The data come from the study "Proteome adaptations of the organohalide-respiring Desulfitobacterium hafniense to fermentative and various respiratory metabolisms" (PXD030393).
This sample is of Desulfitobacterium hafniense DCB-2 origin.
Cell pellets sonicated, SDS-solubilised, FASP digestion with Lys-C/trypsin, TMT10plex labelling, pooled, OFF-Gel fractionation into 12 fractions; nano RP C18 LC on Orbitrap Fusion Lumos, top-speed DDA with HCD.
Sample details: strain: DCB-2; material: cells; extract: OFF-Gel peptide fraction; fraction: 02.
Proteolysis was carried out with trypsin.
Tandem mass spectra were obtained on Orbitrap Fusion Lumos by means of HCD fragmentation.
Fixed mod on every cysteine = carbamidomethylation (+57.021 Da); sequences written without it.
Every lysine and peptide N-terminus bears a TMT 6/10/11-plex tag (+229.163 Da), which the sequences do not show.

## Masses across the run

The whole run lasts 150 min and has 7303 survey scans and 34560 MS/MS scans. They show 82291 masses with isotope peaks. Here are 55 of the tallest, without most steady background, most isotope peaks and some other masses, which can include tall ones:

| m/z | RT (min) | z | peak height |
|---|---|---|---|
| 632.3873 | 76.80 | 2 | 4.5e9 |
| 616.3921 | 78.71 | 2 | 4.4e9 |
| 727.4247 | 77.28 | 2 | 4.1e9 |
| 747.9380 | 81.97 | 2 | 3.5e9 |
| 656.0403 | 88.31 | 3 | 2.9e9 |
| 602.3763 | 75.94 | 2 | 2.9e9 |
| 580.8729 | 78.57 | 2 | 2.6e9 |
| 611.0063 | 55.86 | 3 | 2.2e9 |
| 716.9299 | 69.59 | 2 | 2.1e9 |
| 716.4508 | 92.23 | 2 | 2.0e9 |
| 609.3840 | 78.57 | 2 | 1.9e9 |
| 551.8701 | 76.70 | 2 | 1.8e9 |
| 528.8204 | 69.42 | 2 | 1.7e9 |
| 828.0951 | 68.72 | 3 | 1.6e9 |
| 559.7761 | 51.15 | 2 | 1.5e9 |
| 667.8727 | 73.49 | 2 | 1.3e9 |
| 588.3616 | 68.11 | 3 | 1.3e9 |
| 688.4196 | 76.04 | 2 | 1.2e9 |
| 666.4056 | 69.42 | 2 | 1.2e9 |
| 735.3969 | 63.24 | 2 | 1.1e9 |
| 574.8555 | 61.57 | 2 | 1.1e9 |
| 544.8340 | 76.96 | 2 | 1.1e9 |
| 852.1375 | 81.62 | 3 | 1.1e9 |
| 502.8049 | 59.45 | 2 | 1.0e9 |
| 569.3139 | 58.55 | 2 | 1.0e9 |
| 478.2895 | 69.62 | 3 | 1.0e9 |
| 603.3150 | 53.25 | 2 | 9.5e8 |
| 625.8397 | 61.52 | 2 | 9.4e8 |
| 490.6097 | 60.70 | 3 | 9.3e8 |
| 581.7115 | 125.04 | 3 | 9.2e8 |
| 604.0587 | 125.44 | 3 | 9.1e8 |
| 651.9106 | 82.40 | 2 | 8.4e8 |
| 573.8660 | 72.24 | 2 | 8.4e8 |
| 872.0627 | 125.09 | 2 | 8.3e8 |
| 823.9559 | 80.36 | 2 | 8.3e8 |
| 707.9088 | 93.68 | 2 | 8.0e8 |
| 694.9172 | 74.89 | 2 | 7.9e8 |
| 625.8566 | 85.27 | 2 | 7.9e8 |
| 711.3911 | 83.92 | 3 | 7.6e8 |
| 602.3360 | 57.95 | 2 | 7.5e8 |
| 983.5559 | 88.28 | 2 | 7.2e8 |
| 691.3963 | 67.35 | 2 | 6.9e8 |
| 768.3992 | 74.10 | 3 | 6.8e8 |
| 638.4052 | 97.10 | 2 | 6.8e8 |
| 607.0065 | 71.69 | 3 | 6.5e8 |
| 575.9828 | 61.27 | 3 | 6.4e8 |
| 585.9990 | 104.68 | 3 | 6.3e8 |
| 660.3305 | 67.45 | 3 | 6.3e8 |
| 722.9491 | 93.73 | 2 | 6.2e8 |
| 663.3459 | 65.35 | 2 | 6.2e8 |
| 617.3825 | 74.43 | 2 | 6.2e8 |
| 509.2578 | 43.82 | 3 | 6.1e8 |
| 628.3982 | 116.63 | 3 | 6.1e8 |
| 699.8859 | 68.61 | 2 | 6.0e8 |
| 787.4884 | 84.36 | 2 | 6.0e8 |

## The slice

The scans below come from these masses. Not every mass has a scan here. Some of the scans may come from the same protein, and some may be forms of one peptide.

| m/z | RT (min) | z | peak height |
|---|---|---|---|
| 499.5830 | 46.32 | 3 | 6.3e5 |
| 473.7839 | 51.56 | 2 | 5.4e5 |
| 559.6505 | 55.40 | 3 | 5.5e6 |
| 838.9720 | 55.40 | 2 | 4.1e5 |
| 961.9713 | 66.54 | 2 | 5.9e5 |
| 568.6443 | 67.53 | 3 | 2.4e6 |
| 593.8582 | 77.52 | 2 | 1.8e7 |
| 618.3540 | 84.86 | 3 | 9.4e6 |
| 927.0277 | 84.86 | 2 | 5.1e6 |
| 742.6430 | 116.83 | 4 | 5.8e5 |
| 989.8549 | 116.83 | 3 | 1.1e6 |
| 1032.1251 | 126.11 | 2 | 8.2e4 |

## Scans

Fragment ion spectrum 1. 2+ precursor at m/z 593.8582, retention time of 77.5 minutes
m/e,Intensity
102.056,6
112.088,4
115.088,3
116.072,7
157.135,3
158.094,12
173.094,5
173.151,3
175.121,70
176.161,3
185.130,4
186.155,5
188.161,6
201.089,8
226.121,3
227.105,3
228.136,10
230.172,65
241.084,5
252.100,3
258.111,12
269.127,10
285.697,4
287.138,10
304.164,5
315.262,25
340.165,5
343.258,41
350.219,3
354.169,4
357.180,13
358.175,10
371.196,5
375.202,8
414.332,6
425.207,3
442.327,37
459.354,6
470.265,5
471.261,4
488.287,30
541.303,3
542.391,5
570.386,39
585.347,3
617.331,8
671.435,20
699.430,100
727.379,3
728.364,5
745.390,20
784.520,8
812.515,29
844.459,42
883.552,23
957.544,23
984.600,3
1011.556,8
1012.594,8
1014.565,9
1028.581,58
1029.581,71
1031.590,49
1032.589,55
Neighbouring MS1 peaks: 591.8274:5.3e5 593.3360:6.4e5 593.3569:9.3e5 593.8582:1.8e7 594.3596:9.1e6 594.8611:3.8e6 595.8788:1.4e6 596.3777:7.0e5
Peak assignments: imm E = 102.056, imm R-NH3 = 112.088, int(IA-CO) = 157.135, y1-NH3 = 158.094, int(AE-CO) = 173.094, y1 = 175.121, int(IA) = 185.130, int(AE) = 201.089, int(VQ) = 228.136, intact tag = 230.172, int(QE) = 258.111, y2-NH3 = 287.138, y2 = 304.164, a1 = 315.262, b1 = 343.258, int(VQE) = 357.180, y3-NH3 = 358.175, int(QEI) = 371.196, y3 = 375.202, a2 = 414.332, b2 = 442.327, int(VQEI) = 470.265, y4-NH3 = 471.261, y4 = 488.287, a3 = 542.391, b3 = 570.386, p-NH3²⁺ = 585.347, y5 = 617.331, a4 = 671.435, b4 = 699.430, y6-H2O = 727.379, y6-NH3 = 728.364, y6 = 745.390, a5 = 784.520, b5 = 812.515, y7 = 844.459, b6 = 883.552, a7 = 984.600, b7 = 1012.594
Proposed sequence: LVQEIAER
Est. probability: 99%
Other contenders: none
From: Coenzyme A biosynthesis bifunctional protein CoaBC (coaBC, B8FSC0)

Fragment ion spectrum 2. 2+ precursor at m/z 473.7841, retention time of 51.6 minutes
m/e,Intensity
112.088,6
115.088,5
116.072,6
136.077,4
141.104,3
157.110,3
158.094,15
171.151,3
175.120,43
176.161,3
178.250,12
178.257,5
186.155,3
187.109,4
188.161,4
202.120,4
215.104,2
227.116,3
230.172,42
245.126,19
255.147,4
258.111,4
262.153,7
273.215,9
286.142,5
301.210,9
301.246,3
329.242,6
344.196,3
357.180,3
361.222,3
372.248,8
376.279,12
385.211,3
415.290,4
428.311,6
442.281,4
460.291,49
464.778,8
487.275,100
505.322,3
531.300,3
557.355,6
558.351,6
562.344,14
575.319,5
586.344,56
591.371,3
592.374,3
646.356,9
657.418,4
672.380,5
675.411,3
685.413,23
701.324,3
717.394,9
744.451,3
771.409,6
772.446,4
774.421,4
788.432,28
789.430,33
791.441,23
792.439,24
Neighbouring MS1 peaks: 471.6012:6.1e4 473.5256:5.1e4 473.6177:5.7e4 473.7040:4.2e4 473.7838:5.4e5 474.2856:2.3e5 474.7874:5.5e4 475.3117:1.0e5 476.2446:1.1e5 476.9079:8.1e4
Peak assignments: imm R-NH3 = 112.088, y1-H2O = 157.110, y1-NH3 = 158.094, y1 = 175.120, int(VS) = 187.109, int(DV) = 215.104, intact tag = 230.172, y2-NH3 = 245.126, y2 = 262.153, a1 = 273.215, int(ADV) = 286.142, b1 = 301.210, y3-NH3 = 344.196, y3 = 361.222, b2 = 372.248, int(ADVV) = 385.211, y4-H2O = 442.281, y4 = 460.291, p-H2O²⁺ = 464.778, b3 = 487.275, a4 = 558.351, y5 = 575.319, b4 = 586.344, y6 = 646.356, a5 = 657.418, b5 = 685.413, a6 = 744.451, b6 = 772.446
Proposed sequence: AADVVSR
Est. probability: 99%
Other contenders: none
From: Coenzyme A biosynthesis bifunctional protein CoaBC (coaBC, B8FSC0)

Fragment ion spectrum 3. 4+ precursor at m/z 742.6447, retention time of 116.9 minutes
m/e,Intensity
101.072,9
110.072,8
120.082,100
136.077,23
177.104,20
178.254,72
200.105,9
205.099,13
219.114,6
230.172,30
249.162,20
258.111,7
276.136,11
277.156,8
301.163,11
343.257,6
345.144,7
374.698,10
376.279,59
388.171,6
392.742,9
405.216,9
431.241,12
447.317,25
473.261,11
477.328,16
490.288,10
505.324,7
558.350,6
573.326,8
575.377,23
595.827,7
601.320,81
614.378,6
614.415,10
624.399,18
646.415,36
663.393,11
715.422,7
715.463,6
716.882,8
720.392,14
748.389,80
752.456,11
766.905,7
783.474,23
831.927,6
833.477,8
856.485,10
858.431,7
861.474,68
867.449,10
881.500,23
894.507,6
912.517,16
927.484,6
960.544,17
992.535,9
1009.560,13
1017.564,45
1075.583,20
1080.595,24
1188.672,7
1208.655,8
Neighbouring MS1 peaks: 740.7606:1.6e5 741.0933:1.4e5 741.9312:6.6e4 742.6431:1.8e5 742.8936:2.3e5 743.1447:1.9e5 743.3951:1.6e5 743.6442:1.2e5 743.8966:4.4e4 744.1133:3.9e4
Peak assignments: imm Q = 101.072, imm H = 110.072, imm F = 120.082, imm Y = 136.077, int(GF-CO) = 177.104, int(AQ) = 200.105, int(GF) = 205.099, int(FA) = 219.114, intact tag = 230.172, int(LY-CO) = 249.162, int(QF) = 276.136, int(LY) = 277.156, int(TEN) = 345.144, y1 = 376.279, y2 = 447.317, b2 = 473.261, y3-NH3 = 558.350, a3 = 573.326, y3 = 575.377, b3 = 601.320, y4 = 646.415, a4 = 720.392, b4 = 748.389, y11²⁺ = 766.905, y5 = 783.474, a5 = 833.477, y13-NH3²⁺ = 858.431, b5 = 861.474, y6-H2O = 894.507, y6 = 912.517, b6 = 960.544, b7 = 1017.564, y7 = 1075.583, y8 = 1188.672
Proposed sequence: ENQFLVGFAAETENLYEHAQAK
Est. probability: 99%
Other contenders: none
From: Coenzyme A biosynthesis bifunctional protein CoaBC (coaBC, B8FSC0)

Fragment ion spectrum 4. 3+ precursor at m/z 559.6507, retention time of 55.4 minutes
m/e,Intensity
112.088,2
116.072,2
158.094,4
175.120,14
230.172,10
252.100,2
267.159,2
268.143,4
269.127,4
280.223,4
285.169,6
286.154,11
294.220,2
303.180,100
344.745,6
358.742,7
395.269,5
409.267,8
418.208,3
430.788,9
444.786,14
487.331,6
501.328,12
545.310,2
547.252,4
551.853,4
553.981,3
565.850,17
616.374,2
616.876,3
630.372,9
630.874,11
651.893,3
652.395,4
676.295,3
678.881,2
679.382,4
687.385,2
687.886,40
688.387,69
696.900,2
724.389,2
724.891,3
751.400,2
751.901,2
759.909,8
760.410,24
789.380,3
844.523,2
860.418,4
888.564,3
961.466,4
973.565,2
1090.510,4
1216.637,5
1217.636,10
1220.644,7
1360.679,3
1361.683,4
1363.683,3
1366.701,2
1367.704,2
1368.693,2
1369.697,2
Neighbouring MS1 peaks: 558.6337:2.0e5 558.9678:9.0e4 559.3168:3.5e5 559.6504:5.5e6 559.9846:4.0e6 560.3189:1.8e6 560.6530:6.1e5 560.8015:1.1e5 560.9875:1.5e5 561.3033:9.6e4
Peak assignments: imm R-NH3 = 112.088, y1-NH3 = 158.094, y1 = 175.120, intact tag = 230.172, y2-H2O = 285.169, y2-NH3 = 286.154, b1²⁺ = 294.220, y2 = 303.180, b2²⁺ = 358.742, b3²⁺ = 409.267, y3 = 418.208, b4²⁺ = 444.786, b5²⁺ = 501.328, y4 = 547.252, b6²⁺ = 565.850, b7²⁺ = 630.372, b7²⁺ 13C = 630.874, y5 = 676.295, b8-H2O²⁺ = 678.881, b8²⁺ = 687.886, y6 = 789.380, y7 = 860.418, b4 = 888.564, y8 = 961.466, y9 = 1090.510
Proposed sequence: KETALEEDQR
Est. probability: 99%
Other contenders: none
From: Flagellar Assembly Protein A N-terminal region domain-containing protein (Dhaf_4099, B8FTL6)

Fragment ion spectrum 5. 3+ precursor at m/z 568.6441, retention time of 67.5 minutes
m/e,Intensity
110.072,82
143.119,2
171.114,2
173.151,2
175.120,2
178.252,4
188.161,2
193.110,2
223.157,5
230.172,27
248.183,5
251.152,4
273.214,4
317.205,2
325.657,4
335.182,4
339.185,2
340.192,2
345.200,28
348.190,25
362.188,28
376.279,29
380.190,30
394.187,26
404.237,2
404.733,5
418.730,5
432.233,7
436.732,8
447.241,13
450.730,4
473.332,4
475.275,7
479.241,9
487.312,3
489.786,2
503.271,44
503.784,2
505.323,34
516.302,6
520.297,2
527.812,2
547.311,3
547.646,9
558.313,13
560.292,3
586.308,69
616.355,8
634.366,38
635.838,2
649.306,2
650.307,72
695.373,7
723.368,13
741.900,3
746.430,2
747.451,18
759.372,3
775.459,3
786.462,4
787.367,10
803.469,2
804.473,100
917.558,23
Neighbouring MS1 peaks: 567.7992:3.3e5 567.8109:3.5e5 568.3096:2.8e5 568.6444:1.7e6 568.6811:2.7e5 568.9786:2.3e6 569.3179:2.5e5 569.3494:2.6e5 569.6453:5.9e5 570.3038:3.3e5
Peak assignments: imm H = 110.072, int(LG-CO) = 143.119, int(LG) = 171.114, int(HL-CO) = 223.157, intact tag = 230.172, int(HL) = 251.152, a1 = 317.205, b1 = 345.200, y1 = 376.279, b5²⁺ = 394.187, a2 = 404.237, b2 = 432.233, b6²⁺ = 450.730, a3 = 475.275, b7²⁺ = 479.241, y2-H2O = 487.312, b3 = 503.271, y2 = 505.323, y7²⁺ = 527.812, p-CH4SO³⁺ = 547.311, b4-CH4SO = 586.308, y3-H2O = 616.355, y3 = 634.366, b4 = 650.307, b5-CH4SO = 723.368, y4 = 747.451, a5 = 759.372, y5-H2O = 786.462, b5 = 787.367, y5 = 804.473, y6 = 917.558
Proposed sequence: N(deam)SAM(ox)HLGLEEK
Est. probability: 99%
Other contenders: none
From: Quinolinate synthase (nadA, B8FY93)

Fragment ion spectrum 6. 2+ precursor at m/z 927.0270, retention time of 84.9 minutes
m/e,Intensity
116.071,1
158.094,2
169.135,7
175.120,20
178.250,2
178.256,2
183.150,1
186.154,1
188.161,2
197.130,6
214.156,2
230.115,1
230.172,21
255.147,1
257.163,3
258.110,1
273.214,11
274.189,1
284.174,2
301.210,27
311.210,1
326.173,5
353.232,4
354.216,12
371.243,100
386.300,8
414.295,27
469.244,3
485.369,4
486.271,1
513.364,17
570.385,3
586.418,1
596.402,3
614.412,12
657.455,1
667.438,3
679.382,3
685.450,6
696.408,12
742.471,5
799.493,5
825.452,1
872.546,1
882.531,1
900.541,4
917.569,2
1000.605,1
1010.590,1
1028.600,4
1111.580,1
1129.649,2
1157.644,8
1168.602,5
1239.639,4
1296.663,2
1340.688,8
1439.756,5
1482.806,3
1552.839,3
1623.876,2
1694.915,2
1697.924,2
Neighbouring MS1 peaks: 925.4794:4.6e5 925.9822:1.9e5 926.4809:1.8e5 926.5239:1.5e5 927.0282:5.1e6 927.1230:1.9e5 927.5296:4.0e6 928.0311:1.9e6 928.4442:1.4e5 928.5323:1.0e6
Peak assignments: y1-NH3 = 158.094, int(PV-CO) = 169.135, y1 = 175.120, int(PV) = 197.130, int(TQ) = 230.115, intact tag = 230.172, y2-NH3 = 257.163, int(QE) = 258.110, a1 = 273.214, y2 = 274.189, b1 = 301.210, int(PLD) = 326.173, y3-H2O = 353.232, y3-NH3 = 354.216, y3 = 371.243, a2 = 386.300, b2 = 414.295, y4-NH3 = 469.244, a3 = 485.369, y4 = 486.271, b3 = 513.364, a4 = 586.418, b4-H2O = 596.402, b4 = 614.412, a5 = 657.455, b5-H2O = 667.438, y6-NH3 = 679.382, b5 = 685.450, y6 = 696.408, b6 = 742.471, b7 = 799.493, y7 = 825.452, a8 = 872.546, b8-H2O = 882.531, b8 = 900.541, a9 = 1000.605, b9-H2O = 1010.590, b9 = 1028.600, y10 = 1111.580, a10 = 1129.649, b10 = 1157.644, y11 = 1168.602, y12 = 1239.639, y13 = 1340.688, y14 = 1439.756, b13 = 1482.806, y15 = 1552.839
Proposed sequence: ALVTAGGTQEPLDPVR
Est. probability: 99%
Other contenders: none
From: Coenzyme A biosynthesis bifunctional protein CoaBC (coaBC, B8FSC0)

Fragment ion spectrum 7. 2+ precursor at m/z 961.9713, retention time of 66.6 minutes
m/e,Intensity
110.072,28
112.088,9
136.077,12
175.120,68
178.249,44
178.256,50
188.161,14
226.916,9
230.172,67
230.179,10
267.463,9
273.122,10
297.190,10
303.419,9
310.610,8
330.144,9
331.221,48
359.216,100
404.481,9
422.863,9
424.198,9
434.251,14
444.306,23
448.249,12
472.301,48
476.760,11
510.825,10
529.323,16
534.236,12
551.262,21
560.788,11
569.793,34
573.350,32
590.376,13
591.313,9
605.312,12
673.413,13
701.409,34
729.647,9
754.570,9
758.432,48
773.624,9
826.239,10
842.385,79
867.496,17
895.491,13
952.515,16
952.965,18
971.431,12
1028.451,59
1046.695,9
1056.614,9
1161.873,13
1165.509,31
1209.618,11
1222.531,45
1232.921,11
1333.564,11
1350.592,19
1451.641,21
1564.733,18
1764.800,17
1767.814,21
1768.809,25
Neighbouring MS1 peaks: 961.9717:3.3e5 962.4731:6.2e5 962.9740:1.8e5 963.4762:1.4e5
Peak assignments: imm H = 110.072, imm R-NH3 = 112.088, imm Y = 136.077, y1 = 175.120, intact tag = 230.172, y2-NH3 = 273.122, y3-NH3 = 330.144, a1 = 331.221, b1 = 359.216, int(TQGH) = 424.198, a2 = 444.306, b2 = 472.301, y5-NH3 = 534.236, y5 = 551.262, b9-H2O²⁺ = 560.788, b9²⁺ = 569.793, b3 = 573.350, b10²⁺ = 605.312, a4 = 673.413, b4 = 701.409, b5 = 758.432, y8 = 842.385, a6 = 867.496, b6 = 895.491, b7 = 952.515, p-H2O²⁺ = 952.965, y9 = 971.431, y10 = 1028.451, y11 = 1165.509, b10 = 1209.618, y12 = 1222.531, y13-NH3 = 1333.564, y13 = 1350.592, y14 = 1451.641, y15 = 1564.733
Proposed sequence: ELTQGHGEGAYGFGDR
Est. probability: 99%
Other contenders: none
From: Geranylgeranyl pyrophosphate synthase-like protein (Dhaf_0098, B8FY62)

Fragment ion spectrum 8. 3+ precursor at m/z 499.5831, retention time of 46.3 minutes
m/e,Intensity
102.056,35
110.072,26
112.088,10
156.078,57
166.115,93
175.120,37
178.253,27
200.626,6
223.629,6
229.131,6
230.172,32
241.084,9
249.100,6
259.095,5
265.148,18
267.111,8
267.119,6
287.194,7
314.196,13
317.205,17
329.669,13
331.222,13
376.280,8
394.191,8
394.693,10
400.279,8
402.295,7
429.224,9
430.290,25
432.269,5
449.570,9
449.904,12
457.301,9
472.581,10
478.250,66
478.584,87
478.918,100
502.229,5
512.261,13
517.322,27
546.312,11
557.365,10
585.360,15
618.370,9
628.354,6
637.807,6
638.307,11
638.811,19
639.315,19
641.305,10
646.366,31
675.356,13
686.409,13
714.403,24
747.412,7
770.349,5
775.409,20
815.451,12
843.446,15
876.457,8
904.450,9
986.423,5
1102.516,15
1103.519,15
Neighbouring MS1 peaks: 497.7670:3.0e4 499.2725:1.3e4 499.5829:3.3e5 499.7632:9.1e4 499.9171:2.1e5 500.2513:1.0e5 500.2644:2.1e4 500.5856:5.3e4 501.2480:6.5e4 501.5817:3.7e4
Peak assignments: imm E = 102.056, imm R-NH3 = 112.088, y2²⁺ = 166.115, y1 = 175.120, y3²⁺ = 223.629, intact tag = 230.172, y2-NH3 = 314.196, b1 = 317.205, y2 = 331.222, a2 = 402.295, y3-NH3 = 429.224, b2 = 430.290, p-CH4SO³⁺ = 478.250, p-CH4SO³⁺ 13C = 478.584, p-CH4SO³⁺ 13C2 = 478.918, b3 = 517.322, a4 = 618.370, b4-H2O = 628.354, b4 = 646.366, a5 = 747.412, b5 = 775.409, a6 = 876.457, b6 = 904.450, b8-CH4SO = 1102.516, b8-CH4SO 13C = 1103.519
Proposed sequence: SLSEEEM(ox)DRR
Est. probability: 99%
Other contenders: none
From: Quinolinate synthase (nadA, B8FY93)

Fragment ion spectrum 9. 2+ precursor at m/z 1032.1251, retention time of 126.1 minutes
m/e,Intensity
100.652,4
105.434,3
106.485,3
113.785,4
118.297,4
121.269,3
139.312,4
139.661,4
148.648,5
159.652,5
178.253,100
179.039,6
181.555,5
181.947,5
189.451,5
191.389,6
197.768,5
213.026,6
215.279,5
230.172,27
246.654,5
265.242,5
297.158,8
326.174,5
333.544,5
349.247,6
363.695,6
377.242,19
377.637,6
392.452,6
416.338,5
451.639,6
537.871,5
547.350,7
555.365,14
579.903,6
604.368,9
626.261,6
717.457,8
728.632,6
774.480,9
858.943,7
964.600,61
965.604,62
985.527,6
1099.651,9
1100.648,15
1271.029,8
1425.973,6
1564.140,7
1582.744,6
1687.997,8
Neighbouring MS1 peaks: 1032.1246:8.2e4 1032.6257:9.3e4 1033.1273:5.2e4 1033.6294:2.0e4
Peak assignments: intact tag = 230.172, int(PQA) = 297.158, int(PLD) = 326.174, a1 = 349.247, b1 = 377.242, b3 = 547.350, y5 = 555.365, b4 = 604.368, b5 = 717.457, b6 = 774.480, y9 = 964.600, y9 13C = 965.604, b9 = 1099.651
Proposed sequence: FLGGLGPLDPQALPLLGR
Est. probability: 90%
Other contenders: none
From: Flagellar Assembly Protein A N-terminal region domain-containing protein (Dhaf_4099, B8FTL6)

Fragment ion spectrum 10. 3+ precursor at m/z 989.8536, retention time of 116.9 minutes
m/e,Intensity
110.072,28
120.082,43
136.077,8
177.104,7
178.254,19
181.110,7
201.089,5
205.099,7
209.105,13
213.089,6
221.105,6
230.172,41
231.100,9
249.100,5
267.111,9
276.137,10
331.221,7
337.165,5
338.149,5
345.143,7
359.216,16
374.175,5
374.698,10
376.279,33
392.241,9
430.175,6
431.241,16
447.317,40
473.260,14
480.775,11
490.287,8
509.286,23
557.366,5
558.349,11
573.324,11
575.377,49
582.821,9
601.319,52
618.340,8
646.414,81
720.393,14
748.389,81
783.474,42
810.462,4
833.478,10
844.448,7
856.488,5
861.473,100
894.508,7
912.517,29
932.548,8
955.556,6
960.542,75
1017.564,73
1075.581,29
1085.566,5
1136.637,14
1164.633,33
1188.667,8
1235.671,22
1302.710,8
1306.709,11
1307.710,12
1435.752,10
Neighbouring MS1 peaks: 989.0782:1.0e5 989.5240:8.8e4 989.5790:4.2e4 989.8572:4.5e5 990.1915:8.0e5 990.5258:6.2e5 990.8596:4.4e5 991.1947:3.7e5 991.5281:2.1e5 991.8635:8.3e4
The same neutral mass as scan 3, in a different charge state and at about the same time. Shared peaks include that scan's y1, y2, y3, y4, y5, y6, y7 and y8.
Peak assignments: imm H = 110.072, imm F = 120.082, imm Y = 136.077, int(GF-CO) = 177.104, int(HA-CO) = 181.110, int(AE) = 201.089, int(GF) = 205.099, int(HA) = 209.105, int(ET-H2O) = 213.089, intact tag = 230.172, int(ET) = 231.100, int(EH-H2O) = 249.100, int(EH) = 267.111, int(QF) = 276.137, a1 = 331.221, int(HAQ) = 337.165, int(EHA) = 338.149, int(TEN) = 345.143, b1 = 359.216, y1 = 376.279, y5²⁺ = 392.241, int(YEH) = 430.175, y2 = 447.317, b2 = 473.260, y3-H2O = 557.366, y3-NH3 = 558.349, a3 = 573.324, y3 = 575.377, b3 = 601.319, y4 = 646.414, a4 = 720.393, b4 = 748.389, y5 = 783.474, a5 = 833.478, b5-NH3 = 844.448, b5 = 861.473, y6-H2O = 894.508, y6 = 912.517, a6 = 932.548, b6 = 960.542, b7 = 1017.564, y7 = 1075.581, a8 = 1136.637, b8 = 1164.633, y8 = 1188.667, b9 = 1235.671, y9 = 1302.710, b10 = 1306.709, b10 13C = 1307.710, b11 = 1435.752
Proposed sequence: ENQFLVGFAAETENLYEHAQAK
Est. probability: 99%
Other contenders: none
From: Coenzyme A biosynthesis bifunctional protein CoaBC (coaBC, B8FSC0)

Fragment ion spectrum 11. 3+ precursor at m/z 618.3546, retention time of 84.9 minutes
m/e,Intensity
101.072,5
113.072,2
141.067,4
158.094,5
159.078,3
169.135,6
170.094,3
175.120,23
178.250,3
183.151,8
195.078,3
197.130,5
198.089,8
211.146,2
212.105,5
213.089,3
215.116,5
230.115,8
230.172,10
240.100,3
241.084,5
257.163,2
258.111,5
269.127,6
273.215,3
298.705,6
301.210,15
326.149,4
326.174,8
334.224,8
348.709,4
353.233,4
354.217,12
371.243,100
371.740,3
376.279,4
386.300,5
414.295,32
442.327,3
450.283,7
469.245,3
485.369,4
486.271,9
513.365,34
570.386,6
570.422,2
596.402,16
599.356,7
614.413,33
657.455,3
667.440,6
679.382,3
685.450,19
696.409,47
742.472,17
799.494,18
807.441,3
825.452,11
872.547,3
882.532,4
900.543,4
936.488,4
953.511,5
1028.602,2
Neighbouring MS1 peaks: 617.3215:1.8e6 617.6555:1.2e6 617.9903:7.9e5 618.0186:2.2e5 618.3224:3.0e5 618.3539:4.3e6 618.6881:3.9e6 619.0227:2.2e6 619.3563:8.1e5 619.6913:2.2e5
The same neutral mass as scan 6, in a different charge state and at about the same time. Recurring here: that scan's b7, b8, b9, y1, y3, y4, y6 and y7.
Peak assignments: imm Q = 101.072, int(GT-H2O) = 141.067, y1-NH3 = 158.094, int(GT) = 159.078, int(PV-CO) = 169.135, y1 = 175.120, int(PL-CO) = 183.151, int(PV) = 197.130, int(PL) = 211.146, int(TQ-H2O) = 212.105, int(DP) = 213.089, int(TQ) = 230.115, intact tag = 230.172, int(QE-H2O) = 240.100, y2-NH3 = 257.163, int(QE) = 258.111, a1 = 273.215, b1 = 301.210, int(PLD) = 326.174, y6²⁺ = 348.709, y3-H2O = 353.233, y3-NH3 = 354.217, y3 = 371.243, a2 = 386.300, b2 = 414.295, y4-NH3 = 469.245, a3 = 485.369, y4 = 486.271, b3 = 513.365, b4-H2O = 596.402, y5 = 599.356, b4 = 614.413, a5 = 657.455, b5-H2O = 667.440, y6-NH3 = 679.382, b5 = 685.450, y6 = 696.409, b6 = 742.472, b7 = 799.494, y7-H2O = 807.441, y7 = 825.452, a8 = 872.547, b8-H2O = 882.532, b8 = 900.543, y8-NH3 = 936.488, y8 = 953.511, b9 = 1028.602
Proposed sequence: ALVTAGGTQEPLDPVR
Est. probability: 99%
Other contenders: none
From: Coenzyme A biosynthesis bifunctional protein CoaBC (coaBC, B8FSC0)

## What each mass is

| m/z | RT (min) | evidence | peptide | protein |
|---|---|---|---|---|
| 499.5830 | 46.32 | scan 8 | SLSEEEM(ox)DRR | nadA |
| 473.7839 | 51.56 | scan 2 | AADVVSR | coaBC |
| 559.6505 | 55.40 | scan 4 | KETALEEDQR | Flagellar Assembly Protein A N-terminal region domain-containing protein (B8FTL6) |
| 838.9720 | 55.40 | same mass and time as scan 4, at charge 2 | KETALEEDQR | Flagellar Assembly Protein A N-terminal region domain-containing protein (B8FTL6) |
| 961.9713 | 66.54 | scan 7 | ELTQGHGEGAYGFGDR | Geranylgeranyl pyrophosphate synthase-like protein (B8FY62) |
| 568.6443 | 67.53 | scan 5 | N(deam)SAM(ox)HLGLEEK | nadA |
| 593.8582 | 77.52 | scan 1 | LVQEIAER | coaBC |
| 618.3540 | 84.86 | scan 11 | ALVTAGGTQEPLDPVR | coaBC |
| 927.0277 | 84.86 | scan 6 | ALVTAGGTQEPLDPVR | coaBC |
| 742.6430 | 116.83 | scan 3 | ENQFLVGFAAETENLYEHAQAK | coaBC |
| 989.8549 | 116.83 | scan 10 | ENQFLVGFAAETENLYEHAQAK | coaBC |
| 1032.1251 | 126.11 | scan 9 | FLGGLGPLDPQALPLLGR | Flagellar Assembly Protein A N-terminal region domain-containing protein (B8FTL6) |

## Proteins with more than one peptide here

- Scans 1, 2, 3, 6, 10 and 11: 4 peptides of Coenzyme A biosynthesis bifunctional protein CoaBC (coaBC, B8FSC0). These scans cover residues 20-26, 190-205, 315-336 and 388-395 of its 400 residues.
- Scans 4 and 9: 2 peptides of Flagellar Assembly Protein A N-terminal region domain-containing protein (Dhaf_4099, B8FTL6). These scans cover residues 193-202 and 443-460 of its 598 residues.
- Scans 5 and 8: 2 peptides of Quinolinate synthase (nadA, B8FY93). These scans cover residues 14-23 and 183-193 of its 360 residues.